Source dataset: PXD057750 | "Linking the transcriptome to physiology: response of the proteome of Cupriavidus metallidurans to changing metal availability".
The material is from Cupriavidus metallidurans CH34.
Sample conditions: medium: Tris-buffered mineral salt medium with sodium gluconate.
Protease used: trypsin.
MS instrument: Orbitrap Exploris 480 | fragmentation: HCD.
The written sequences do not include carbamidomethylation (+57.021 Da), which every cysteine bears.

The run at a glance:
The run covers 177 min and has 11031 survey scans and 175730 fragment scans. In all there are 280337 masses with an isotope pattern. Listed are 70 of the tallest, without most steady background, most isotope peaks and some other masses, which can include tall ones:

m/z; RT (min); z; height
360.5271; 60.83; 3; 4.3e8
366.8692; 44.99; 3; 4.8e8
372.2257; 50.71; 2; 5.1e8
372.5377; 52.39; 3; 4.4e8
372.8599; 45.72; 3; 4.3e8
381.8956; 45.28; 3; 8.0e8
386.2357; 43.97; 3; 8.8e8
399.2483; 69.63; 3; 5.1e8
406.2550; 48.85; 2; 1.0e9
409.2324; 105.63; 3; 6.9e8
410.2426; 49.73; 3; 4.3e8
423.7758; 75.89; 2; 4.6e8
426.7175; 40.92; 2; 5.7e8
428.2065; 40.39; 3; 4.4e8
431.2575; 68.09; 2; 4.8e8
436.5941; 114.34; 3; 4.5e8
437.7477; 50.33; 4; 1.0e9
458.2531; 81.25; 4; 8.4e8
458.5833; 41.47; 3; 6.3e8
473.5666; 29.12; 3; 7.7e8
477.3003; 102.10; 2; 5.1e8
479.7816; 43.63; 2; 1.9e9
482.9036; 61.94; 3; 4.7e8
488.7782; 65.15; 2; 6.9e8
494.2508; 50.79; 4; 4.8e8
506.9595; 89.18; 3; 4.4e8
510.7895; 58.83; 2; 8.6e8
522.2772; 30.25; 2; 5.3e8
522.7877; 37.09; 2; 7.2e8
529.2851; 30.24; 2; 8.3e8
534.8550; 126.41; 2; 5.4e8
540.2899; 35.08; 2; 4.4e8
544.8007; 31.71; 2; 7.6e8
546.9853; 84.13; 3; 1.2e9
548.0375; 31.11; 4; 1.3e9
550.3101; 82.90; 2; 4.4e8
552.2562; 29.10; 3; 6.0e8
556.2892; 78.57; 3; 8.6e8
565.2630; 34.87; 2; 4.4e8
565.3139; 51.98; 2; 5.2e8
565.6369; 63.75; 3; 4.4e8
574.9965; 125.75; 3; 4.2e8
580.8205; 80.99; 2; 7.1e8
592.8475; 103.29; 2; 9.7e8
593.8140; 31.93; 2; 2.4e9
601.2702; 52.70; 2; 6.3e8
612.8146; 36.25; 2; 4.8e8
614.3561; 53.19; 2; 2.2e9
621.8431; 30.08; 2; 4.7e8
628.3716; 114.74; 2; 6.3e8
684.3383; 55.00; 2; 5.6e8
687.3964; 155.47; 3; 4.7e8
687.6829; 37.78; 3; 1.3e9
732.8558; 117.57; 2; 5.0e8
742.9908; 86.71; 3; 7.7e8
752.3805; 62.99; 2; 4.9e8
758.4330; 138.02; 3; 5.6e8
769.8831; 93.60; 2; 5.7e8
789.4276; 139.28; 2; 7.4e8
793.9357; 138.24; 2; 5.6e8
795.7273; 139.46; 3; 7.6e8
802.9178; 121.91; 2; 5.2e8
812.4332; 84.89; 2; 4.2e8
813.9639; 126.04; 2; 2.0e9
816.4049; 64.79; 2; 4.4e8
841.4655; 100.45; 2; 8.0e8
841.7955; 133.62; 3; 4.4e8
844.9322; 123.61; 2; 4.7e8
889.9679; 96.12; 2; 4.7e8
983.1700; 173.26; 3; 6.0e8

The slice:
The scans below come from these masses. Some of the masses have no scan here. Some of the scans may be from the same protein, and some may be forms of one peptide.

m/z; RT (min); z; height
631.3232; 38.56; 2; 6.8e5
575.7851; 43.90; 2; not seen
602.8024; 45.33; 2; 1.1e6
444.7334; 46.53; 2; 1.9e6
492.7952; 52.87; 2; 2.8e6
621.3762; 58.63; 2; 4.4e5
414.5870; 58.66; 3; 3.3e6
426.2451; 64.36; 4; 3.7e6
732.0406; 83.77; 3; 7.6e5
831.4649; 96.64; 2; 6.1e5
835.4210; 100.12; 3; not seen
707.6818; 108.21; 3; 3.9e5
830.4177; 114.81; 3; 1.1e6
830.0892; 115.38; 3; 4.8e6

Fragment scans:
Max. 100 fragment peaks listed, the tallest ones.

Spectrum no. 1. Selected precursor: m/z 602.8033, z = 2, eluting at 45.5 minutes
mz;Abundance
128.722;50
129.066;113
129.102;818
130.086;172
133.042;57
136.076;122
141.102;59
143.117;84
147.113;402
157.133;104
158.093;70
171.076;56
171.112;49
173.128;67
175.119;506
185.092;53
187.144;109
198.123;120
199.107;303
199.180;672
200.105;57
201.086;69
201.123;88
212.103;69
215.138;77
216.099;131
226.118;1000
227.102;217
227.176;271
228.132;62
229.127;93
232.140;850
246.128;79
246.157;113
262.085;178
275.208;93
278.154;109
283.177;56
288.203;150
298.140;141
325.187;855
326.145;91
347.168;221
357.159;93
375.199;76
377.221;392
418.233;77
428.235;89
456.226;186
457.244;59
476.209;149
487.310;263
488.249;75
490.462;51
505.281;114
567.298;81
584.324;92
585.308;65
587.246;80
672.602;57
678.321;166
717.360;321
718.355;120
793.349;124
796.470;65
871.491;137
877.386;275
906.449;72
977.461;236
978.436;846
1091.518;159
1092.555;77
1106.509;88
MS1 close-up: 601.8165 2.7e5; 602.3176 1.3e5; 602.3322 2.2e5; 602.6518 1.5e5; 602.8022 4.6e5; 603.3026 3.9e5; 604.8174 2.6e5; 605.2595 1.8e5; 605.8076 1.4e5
Labelled peaks: 133.042: imm(C(cam)) | 158.093: y1-NH3 | 175.119: y1 | 199.180: a2 | 227.176: b2 | 232.140: y2 | 347.168: y3 | 476.209: y4 | 488.249: b4 | 587.246: y5-NH3 | 717.360: y6 | 877.386: y7 | 978.436: y8 | 1091.518: y9
Assignment: ILTCLQEN[Deamidated]GR
Match probability: 0.99

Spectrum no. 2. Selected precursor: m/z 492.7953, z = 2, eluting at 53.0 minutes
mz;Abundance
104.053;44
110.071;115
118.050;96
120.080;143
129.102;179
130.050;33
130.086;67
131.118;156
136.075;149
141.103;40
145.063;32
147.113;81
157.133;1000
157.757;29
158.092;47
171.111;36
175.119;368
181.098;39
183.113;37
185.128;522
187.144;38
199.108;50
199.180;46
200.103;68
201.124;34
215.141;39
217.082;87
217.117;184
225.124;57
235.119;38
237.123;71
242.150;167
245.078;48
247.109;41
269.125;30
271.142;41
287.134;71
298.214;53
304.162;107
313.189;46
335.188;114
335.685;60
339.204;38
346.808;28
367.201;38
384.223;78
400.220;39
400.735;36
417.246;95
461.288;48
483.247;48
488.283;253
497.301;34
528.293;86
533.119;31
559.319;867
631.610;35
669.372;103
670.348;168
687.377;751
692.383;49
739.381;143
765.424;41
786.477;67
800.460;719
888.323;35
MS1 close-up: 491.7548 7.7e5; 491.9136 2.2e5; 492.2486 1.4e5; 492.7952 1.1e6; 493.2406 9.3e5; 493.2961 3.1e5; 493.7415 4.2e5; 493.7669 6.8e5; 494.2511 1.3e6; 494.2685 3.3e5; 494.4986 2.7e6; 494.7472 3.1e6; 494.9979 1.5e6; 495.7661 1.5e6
Labelled peaks: 157.133: a2 | 158.092: y1-NH3 | 175.119: y1 | 185.128: b2 | 200.103: int. QA | 242.150: int. IQ | 271.142: int. QAA | 287.134: y2-NH3 | 298.214: b3 | 304.162: y2 | 313.189: int. IQA | 335.188: y6-H2O++ | 384.223: int. IQAA | 400.220: y3-NH3 | 400.735: y7++ | 417.246: y3 | 488.283: y4 | 559.319: y5 | 669.372: y6-H2O | 670.348: y6-NH3 | 687.377: y6 | 800.460: y7
Assignment: AIIQAAIER
Match probability: 0.99

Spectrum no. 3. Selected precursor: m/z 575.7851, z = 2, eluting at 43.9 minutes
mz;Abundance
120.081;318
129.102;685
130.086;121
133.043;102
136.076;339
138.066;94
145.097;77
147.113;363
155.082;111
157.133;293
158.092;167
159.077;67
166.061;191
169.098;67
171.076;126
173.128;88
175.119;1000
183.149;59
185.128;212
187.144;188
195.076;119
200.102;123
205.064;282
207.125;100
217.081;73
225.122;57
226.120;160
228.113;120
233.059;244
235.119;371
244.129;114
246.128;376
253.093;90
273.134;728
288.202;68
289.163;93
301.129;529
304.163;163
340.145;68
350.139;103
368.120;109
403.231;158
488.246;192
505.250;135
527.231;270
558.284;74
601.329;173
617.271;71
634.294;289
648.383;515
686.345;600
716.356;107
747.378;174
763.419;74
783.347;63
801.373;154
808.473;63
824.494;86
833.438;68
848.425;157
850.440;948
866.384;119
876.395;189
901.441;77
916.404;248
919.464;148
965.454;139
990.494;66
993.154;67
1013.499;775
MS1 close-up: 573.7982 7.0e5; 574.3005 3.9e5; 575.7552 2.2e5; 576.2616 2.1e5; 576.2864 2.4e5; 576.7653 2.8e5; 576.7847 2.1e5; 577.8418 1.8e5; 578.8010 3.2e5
Labelled peaks: 120.081: imm(F) | 136.076: imm(Y) | 158.092: y1-NH3 | 175.119: y1 | 273.134: a2 | 289.163: y2 | 301.129: b2 | 648.383: y5 | 763.419: y6 | 850.440: y7 | 1013.499: y8
Assignment: HYSDFIVNR
Match probability: 0.99

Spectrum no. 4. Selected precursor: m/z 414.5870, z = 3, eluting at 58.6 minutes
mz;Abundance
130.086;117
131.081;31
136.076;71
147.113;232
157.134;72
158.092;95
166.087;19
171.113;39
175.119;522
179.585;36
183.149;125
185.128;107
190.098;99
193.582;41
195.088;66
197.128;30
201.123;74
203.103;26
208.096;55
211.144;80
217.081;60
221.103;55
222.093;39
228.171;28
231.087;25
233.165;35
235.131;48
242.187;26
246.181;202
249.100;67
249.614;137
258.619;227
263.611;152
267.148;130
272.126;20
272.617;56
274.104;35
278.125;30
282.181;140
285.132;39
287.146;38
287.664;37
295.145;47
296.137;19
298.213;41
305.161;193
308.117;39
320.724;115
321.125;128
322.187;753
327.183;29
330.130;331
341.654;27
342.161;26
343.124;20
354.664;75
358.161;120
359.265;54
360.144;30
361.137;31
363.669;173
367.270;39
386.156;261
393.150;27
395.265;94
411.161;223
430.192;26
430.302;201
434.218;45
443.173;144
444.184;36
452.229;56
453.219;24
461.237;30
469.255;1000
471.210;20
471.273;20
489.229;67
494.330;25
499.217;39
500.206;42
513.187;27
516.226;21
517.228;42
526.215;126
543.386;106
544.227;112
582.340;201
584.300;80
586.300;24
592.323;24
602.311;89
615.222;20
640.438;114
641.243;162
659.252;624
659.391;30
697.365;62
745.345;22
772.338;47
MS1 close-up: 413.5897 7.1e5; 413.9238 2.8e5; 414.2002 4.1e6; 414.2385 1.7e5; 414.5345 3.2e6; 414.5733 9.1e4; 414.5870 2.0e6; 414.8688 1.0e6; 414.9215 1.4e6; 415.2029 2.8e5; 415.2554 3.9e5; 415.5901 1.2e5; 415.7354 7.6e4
Labelled peaks: 130.086: y1-NH3 | 147.113: y1 | 228.171: y2-H2O | 242.187: b2 | 246.181: y2 | 320.724: y6++ | 359.265: y3 | 430.302: y4 | 543.386: y5 | 584.300: b6-H2O | 602.311: b6 | 640.438: y6
Assignment: IKTDGSPLAIVK
Match probability: 0.90

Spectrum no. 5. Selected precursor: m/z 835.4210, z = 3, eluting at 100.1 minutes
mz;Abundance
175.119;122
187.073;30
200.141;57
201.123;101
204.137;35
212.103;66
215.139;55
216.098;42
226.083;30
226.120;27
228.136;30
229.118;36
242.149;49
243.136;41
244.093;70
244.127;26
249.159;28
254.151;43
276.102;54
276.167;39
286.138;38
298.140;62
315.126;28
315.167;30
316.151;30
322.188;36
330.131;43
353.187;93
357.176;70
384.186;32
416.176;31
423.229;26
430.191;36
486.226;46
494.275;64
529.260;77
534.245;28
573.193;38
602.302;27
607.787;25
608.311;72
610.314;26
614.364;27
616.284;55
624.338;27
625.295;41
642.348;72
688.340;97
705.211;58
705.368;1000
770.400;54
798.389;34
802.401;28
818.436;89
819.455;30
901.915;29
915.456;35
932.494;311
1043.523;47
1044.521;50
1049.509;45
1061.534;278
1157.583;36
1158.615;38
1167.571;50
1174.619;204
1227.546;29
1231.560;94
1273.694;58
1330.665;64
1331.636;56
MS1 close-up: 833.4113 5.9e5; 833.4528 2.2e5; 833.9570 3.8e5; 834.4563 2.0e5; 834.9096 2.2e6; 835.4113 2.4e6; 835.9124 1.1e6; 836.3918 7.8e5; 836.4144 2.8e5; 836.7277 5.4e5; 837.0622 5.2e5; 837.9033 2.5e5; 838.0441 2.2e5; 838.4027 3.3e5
Labelled peaks: 175.119: y1 | 187.073: int. GE | 200.141: b2 | 201.123: int. EV-CO | 212.103: int. PN | 215.139: int. LE-CO | 216.098: int. EN-CO | 226.083: int. EN-H2O | 228.136: int. NL | 229.118: int. EV | 242.149: int. IQ | 243.136: int. LE | 244.093: int. EN | 244.127: int. KD | 276.102: int. QM[Oxidation] | 286.138: int. GEV | 298.140: b3-NH3 | 315.167: b3 | 322.188: y2 | 330.131: int. DDV | 353.187: y6++ | 357.176: int. LEN | 384.186: int. PNAT | 423.229: y3 | 430.191: b4 | 494.275: y4 | 529.260: b5 | 608.311: y5 | 616.284: b11++ | 624.338: b6-H2O | 642.348: b6 | 688.340: y6-NH3 | 705.368: y6 | 770.400: b7 | 818.436: y7 | 915.456: y8-NH3 | 932.494: y8 | 1043.523: y9-H2O | 1044.521: y9-NH3 | 1061.534: y9 | 1157.583: y10-NH3 | 1174.619: y10 | 1231.560: b11 | 1273.694: y11
Assignment: AKDDVIQM[Oxidation]QGEVLENLPNATFR
Match probability: 0.99

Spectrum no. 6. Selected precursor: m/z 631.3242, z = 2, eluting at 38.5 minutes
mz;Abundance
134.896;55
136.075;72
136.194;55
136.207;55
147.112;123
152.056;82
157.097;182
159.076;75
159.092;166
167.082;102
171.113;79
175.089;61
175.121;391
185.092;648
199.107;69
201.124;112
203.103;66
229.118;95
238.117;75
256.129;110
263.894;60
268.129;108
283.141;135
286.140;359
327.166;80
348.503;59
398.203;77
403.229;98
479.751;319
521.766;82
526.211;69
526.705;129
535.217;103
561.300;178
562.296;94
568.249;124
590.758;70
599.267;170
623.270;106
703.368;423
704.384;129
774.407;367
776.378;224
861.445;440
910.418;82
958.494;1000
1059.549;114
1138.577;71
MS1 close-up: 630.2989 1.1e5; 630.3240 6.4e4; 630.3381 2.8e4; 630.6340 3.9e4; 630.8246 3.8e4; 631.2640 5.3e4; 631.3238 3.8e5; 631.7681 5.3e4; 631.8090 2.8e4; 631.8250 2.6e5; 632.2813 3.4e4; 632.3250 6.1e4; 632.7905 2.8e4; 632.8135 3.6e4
Labelled peaks: 159.076: int. SA | 171.113: int. TP-CO | 175.121: y1 | 185.092: b2-H2O | 199.107: int. TP | 201.124: int. SL | 203.103: b2 | 238.117: int. PSA-H2O | 256.129: int. PSA | 286.140: b3-H2O | 327.166: int. PSAA | 398.203: int. PSAAA | 479.751: y10++ | 521.766: y11-NH3++ | 561.300: y5 | 703.368: y7 | 774.407: y8 | 861.445: y9 | 958.494: y10 | 1059.549: y11
Assignment: TTTPSAAASLADR
Match probability: 0.98

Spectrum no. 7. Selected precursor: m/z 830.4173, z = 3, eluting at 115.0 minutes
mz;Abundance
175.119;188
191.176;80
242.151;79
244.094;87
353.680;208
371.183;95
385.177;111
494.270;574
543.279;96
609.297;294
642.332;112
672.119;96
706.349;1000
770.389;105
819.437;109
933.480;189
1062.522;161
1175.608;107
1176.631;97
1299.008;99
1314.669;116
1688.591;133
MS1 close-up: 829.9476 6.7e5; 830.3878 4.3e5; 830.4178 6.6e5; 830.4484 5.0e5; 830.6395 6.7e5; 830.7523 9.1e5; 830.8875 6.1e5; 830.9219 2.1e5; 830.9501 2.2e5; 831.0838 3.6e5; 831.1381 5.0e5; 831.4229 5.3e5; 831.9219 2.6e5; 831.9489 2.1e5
Labelled peaks: 175.119: y1 | 242.151: int. IQ | 244.094: int. EN | 353.680: y6++ | 494.270: y4 | 609.297: y5 | 706.349: y6 | 819.437: y7 | 933.480: y8 | 1062.522: y9 | 1175.608: y10
Assignment: AKDDVIQMQGEVLENLPN[Deamidated]ATFR
Match probability: 0.90

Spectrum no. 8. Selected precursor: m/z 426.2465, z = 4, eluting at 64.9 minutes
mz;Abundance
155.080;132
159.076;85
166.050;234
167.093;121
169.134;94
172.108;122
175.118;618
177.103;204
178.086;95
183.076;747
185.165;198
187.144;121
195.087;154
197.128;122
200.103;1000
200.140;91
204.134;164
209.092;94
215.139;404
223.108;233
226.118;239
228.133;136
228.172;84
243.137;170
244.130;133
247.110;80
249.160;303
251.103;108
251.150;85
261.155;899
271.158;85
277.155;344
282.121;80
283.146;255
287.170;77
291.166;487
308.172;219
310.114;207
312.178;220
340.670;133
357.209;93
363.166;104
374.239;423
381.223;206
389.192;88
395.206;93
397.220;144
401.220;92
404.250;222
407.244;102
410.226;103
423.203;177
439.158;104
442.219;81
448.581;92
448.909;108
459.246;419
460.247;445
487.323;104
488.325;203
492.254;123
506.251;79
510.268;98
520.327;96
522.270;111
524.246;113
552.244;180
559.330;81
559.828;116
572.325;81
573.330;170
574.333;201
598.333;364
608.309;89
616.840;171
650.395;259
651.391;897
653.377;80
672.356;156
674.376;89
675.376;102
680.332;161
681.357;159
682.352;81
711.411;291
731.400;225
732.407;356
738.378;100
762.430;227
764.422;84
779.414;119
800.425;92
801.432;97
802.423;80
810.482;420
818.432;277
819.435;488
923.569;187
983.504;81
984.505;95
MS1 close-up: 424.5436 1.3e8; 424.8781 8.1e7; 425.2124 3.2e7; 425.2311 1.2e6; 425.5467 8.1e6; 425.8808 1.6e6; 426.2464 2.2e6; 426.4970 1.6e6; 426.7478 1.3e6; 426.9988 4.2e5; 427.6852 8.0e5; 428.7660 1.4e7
Labelled peaks: 204.134: y2 | 228.172: b2 | 271.158: y5++ | 291.166: y3 | 404.250: y4 | 559.330: y11++ | 572.325: b11-H2O++ | 598.333: y6 | 616.840: y12++ | 672.356: y13-H2O++ | 681.357: y13++ | 711.411: y7 | 779.414: b7 | 810.482: y8 | 923.569: y9
Assignment: VKLEN[Deamidated]GHIVLGHISGK
Match probability: 0.98

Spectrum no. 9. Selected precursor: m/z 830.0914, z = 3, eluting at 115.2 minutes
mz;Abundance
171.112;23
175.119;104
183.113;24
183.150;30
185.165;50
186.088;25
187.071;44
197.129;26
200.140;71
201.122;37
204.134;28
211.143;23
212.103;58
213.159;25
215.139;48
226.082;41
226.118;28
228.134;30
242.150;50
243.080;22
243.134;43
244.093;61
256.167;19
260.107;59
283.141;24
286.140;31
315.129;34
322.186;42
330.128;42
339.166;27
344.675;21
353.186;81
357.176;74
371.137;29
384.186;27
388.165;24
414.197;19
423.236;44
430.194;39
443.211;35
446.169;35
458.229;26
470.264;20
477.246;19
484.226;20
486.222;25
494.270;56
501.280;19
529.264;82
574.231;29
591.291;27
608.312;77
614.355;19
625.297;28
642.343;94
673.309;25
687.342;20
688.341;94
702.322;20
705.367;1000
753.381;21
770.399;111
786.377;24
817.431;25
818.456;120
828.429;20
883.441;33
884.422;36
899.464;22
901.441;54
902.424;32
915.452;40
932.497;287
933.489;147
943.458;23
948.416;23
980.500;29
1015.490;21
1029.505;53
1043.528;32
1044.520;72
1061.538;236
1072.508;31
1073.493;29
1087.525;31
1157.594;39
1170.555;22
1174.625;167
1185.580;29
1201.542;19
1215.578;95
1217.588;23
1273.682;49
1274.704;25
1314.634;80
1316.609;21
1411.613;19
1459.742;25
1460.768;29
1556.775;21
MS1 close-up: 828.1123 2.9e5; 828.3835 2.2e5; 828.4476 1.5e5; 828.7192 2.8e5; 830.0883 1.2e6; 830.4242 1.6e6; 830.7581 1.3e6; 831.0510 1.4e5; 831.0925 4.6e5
Against scan 7, the neutral mass is about 0.98 Da lighter. Recurring here: scan 7's y1 and y4. Moved by the same mass, divided by the ion's charge: that scan's y5 to 608.312, y6 to 705.367, y6++ to 353.186, y7 to 818.456, y8 to 932.497.
Labelled peaks: 175.119: y1 | 183.113: b2-NH3 | 183.150: int. LP-CO | 185.165: int. VI-CO | 186.088: int. QG | 187.071: int. GE | 200.140: b2 | 211.143: int. LP | 212.103: int. PN | 213.159: int. VI | 215.139: int. LE-CO | 226.082: int. EN-H2O | 228.134: int. NL | 242.150: int. IQ | 243.134: int. LE | 244.093: int. EN | 260.107: int. QM | 283.141: int. PNA | 286.140: int. GEV | 315.129: int. QGE | 322.186: y2 | 330.128: int. DDV | 339.166: int. LEN-H2O | 344.675: y6-NH3++ | 353.186: y6++ | 357.176: int. LEN | 384.186: int. PNAT | 388.165: int. QMQ | 414.197: int. QGEV | 423.236: y3 | 430.194: b4 | 443.211: int. DDVI | 446.169: int. MQGE | 458.229: y8-NH3++ | 470.264: int. LENL | 477.246: y4-NH3 | 494.270: y4 | 529.264: b5 | 591.291: y5-NH3 | 608.312: y5 | 614.355: a6 | 642.343: b6 | 688.341: y6-NH3 | 705.367: y6 | 753.381: b7-NH3 | 770.399: b7 | 818.456: y7 | 883.441: b8-H2O | 884.422: b8-NH3 | 901.441: b8 | 915.452: y8-NH3 | 932.497: y8 | 980.500: y17++ | 1029.505: b9 | 1043.528: y9-H2O | 1044.520: y9-NH3 | 1061.538: y9 | 1157.594: b21++ | 1174.625: y10 | 1215.578: b11 | 1273.682: y11 | 1314.634: b12 | 1459.742: y13 | 1556.775: b14
Assignment: AKDDVIQMQGEVLENLPNATFR
Match probability: 0.99

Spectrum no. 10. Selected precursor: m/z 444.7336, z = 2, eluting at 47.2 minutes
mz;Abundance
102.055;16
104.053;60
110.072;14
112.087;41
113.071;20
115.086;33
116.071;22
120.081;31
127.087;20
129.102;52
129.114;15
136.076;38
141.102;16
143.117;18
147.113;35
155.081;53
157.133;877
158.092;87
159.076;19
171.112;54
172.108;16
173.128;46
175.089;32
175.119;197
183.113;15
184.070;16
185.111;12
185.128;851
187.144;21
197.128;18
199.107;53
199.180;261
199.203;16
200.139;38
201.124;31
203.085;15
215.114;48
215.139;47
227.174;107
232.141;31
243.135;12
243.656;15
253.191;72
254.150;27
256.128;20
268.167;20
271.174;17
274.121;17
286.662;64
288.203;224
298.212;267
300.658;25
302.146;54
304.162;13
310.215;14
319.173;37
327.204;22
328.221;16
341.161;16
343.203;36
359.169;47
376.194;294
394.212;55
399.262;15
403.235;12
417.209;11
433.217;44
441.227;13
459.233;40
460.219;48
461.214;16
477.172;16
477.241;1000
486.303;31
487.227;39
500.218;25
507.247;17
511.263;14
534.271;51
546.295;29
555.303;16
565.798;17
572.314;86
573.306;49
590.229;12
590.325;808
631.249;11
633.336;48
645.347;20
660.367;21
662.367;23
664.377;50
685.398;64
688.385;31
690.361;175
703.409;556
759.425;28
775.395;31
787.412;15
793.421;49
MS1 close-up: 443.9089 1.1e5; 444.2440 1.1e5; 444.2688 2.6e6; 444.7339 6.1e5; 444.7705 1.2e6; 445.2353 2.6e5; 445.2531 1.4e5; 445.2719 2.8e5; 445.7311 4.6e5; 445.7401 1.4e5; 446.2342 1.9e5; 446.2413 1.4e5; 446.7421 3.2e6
Labelled peaks: 104.053: imm(M) | 112.087: imm(R-NH3) | 129.114: imm(R) | 158.092: y1-NH3 | 171.112: a2 | 175.119: y1 | 199.107: b2 | 256.128: b3 | 271.174: y2-NH3 | 288.203: y2 | 394.212: y7++ | 403.235: y3 | 534.271: y4 | 633.336: y5 | 690.361: y6 | 787.412: y7
Assignment: TPGVMDIR
Match probability: 0.90

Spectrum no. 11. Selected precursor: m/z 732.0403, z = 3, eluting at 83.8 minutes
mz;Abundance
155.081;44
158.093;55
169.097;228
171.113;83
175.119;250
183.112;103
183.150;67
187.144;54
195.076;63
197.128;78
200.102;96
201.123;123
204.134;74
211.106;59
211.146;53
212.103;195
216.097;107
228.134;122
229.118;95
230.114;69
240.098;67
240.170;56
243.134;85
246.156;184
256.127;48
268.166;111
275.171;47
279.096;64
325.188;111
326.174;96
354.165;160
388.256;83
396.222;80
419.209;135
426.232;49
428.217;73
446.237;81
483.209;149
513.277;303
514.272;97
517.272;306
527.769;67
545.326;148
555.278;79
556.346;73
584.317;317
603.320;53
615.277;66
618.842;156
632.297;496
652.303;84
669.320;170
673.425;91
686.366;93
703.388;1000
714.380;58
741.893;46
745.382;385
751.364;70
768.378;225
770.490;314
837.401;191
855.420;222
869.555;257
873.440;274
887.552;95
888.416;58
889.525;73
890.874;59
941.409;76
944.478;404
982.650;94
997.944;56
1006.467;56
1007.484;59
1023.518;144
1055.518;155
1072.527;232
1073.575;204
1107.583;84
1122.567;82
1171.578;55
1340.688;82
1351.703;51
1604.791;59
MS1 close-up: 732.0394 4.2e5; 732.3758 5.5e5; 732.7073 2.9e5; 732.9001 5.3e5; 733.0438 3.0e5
Labelled peaks: 158.093: y1-NH3 | 169.097: int. PA | 171.113: int. AV | 175.119: y1 | 183.150: a2 | 200.102: int. QA | 201.123: int. ID-CO | 211.146: b2 | 216.097: int. NT | 228.134: int. LN | 229.118: int. ID | 246.156: y2 | 256.127: int. SPA | 268.166: int. PAV | 325.188: b3 | 396.222: int. PAVQ | 426.232: b4 | 428.217: y4-H2O | 446.237: y4 | 517.272: y5 | 527.769: y10-H2O++ | 555.278: b5 | 615.277: y6-NH3 | 632.297: y6 | 652.303: b6-NH3 | 669.320: b6 | 745.382: y7 | 751.364: b7-NH3 | 768.378: b7 | 837.401: b8-H2O | 855.420: b8 | 873.440: y8 | 944.478: y9 | 1006.467: b10-NH3 | 1023.518: b10 | 1055.518: y10-NH3 | 1072.527: y10 | 1122.567: b11
Assignment: PLNTENVSPAVQAQIDAAEAR
Match probability: 0.99

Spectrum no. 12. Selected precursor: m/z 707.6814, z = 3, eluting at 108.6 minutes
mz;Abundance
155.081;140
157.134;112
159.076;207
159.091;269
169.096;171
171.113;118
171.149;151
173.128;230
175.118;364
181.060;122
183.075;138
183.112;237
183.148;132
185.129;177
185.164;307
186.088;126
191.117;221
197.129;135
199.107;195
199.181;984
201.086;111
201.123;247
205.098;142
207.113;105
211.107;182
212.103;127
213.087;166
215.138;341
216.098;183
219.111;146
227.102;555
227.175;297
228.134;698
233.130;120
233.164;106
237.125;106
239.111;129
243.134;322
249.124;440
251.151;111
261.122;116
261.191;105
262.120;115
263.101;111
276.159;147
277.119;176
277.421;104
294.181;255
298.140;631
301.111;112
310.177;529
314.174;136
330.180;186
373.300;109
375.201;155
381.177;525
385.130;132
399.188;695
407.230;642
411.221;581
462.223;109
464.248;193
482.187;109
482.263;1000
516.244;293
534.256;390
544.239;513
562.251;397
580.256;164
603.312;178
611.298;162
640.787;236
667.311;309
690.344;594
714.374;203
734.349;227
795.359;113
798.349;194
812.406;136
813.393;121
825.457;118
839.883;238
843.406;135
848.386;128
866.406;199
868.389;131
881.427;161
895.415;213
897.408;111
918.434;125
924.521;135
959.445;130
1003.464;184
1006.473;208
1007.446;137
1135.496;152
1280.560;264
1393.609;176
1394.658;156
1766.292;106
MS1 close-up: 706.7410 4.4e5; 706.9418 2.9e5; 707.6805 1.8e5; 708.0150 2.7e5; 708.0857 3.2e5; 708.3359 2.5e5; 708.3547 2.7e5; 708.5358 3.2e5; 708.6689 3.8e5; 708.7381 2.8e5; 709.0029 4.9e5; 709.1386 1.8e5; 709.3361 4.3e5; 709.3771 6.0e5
Labelled peaks: 159.091: imm(W) | 199.181: a2 | 227.175: b2 | 276.159: y2 | 462.223: y4 | 611.298: b6-H2O | 640.787: y11++ | 795.359: y6 | 848.386: y7-H2O | 866.406: y7 | 1003.464: y8 | 1280.560: y11
Assignment: LLEESGVIGGYHAWFDAEK
Match probability: 0.80
Alternative assignments: anything else, probability 0.20

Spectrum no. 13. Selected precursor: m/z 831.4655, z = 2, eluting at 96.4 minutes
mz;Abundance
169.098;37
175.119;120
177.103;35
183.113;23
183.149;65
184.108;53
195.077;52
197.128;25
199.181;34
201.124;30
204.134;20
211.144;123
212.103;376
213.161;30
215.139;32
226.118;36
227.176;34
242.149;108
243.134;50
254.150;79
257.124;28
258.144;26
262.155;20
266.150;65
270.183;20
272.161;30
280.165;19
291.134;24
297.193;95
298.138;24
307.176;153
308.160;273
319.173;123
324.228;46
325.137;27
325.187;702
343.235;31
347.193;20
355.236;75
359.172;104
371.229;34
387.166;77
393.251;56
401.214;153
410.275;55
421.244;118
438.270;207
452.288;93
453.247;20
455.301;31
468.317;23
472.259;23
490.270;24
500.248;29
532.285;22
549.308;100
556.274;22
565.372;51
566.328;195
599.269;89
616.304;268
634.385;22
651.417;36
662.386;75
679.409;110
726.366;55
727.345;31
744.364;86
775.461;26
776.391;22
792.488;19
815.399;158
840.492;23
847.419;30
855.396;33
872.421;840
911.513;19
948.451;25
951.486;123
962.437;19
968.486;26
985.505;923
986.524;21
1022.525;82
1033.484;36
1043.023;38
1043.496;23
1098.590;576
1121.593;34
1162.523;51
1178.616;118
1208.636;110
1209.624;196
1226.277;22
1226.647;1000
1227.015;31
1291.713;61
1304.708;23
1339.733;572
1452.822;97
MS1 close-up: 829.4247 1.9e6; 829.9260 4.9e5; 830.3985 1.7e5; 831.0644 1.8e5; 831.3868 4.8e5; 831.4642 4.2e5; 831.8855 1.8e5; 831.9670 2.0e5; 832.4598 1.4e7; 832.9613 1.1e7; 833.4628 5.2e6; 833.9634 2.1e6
Labelled peaks: 175.119: y1 | 183.113: b2-H2O | 201.124: b2 | 254.150: b3-H2O | 272.161: b3 | 343.235: a4 | 371.229: b4 | 401.214: y3 | 951.486: y8 | 1022.525: y9 | 1121.593: y10 | 1178.616: y11
Assignment: LSAVLGVAPQPLDPER
Match probability: 0.90
Probable co-eluting peptide: NPLIQIIGAQPAEGSR (2+), giving 212.103: b2 | 319.173: y3 | 325.187: b3 | 438.270: b4 | 566.328: b5 | 616.304: y6 | 679.409: b6 | 744.364: y7 | 815.399: y8 | 872.421: y9 | 985.505: y10 | 1098.590: y11 | 1226.647: y12 | 1339.733: y13 | 1452.822: y14

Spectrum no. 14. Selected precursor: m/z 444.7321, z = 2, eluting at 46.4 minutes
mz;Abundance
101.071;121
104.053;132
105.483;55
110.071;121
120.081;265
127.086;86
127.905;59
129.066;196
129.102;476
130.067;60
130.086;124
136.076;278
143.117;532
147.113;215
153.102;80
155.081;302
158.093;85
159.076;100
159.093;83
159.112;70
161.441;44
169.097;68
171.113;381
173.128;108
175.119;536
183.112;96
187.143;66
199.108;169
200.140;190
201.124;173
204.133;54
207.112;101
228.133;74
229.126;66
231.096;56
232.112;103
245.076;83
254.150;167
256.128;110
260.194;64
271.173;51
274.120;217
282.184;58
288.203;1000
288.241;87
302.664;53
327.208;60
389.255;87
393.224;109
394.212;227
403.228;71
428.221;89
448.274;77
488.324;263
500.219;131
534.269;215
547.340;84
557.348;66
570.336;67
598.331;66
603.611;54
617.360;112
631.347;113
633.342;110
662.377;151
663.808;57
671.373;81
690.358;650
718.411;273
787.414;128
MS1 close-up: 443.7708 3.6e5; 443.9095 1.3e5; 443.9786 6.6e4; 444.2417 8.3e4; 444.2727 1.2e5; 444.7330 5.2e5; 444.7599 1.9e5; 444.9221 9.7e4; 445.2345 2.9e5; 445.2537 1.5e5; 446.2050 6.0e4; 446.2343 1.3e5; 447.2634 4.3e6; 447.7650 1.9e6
The same precursor as scan 10. Recurring here: that scan's y1, y2, y3, y4, y5, y6, y7 and y7++.
Labelled peaks: 104.053: imm(M) | 158.093: y1-NH3 | 171.113: a2 | 175.119: y1 | 199.108: b2 | 228.133: a3 | 254.150: int. PGV | 256.128: b3 | 271.173: y2-NH3 | 288.203: y2 | 394.212: y7++ | 403.228: y3 | 500.219: int. PGVMD | 534.269: y4 | 633.342: y5 | 690.358: y6 | 787.414: y7
Assignment: TPGVMDIR
Match probability: 0.99

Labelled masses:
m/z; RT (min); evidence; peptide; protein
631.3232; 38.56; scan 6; TTTPSAAASLADR; rnfB
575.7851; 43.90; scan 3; HYSDFIVNR; Transcriptional regulator, AsnC/Lrp-family (Q1LK02)
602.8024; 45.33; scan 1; ILTCLQEN[Deamidated]GR; Transcriptional regulator, AsnC/Lrp-family (Q1LK02)
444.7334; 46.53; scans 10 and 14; TPGVMDIR; Transcriptional regulator, AsnC/Lrp-family (Q1LK02)
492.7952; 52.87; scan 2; AIIQAAIER; rnfB
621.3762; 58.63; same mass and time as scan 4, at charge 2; IKTDGSPLAIVK; Transcriptional regulator, AsnC/Lrp-family (Q1LK02)
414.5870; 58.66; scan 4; IKTDGSPLAIVK; Transcriptional regulator, AsnC/Lrp-family (Q1LK02)
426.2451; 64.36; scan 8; VKLEN[Deamidated]GHIVLGHISGK; infA2
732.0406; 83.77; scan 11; PLNTENVSPAVQAQIDAAEAR; rnfB
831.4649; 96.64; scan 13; LSAVLGVAPQPLDPER; rnfB
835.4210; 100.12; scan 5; AKDDVIQM[Oxidation]QGEVLENLPNATFR; infA2
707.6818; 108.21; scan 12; LLEESGVIGGYHAWFDAEK (uncertain); Transcriptional regulator, AsnC/Lrp-family (Q1LK02), if the peptide is right
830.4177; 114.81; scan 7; AKDDVIQMQGEVLENLPN[Deamidated]ATFR; infA2
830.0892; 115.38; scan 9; AKDDVIQMQGEVLENLPNATFR; infA2

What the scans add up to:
- Scans 1, 3, 4, 10 and 14: 4 peptides of Transcriptional regulator, AsnC/Lrp-family (Rmet_2647, Q1LK02). These scans cover residues 10-19, 117-125, 129-136 and 144-155 of its 159 residues. Scan 12 may belong here too.
- Scans 2, 6, 11 and 13: 4 peptides of Electron transport complex, RnfABCDGE type, B subunit (rnfB, Q1LPM5). These scans cover residues 2-14, 60-75, 211-219 and 229-249 of its 279 residues.
- Scans 5, 7, 8 and 9: 2 peptides of Translation initiation factor IF-1 2 (infA2, Q1LI58). These scans cover residues 2-39 of its 72 residues.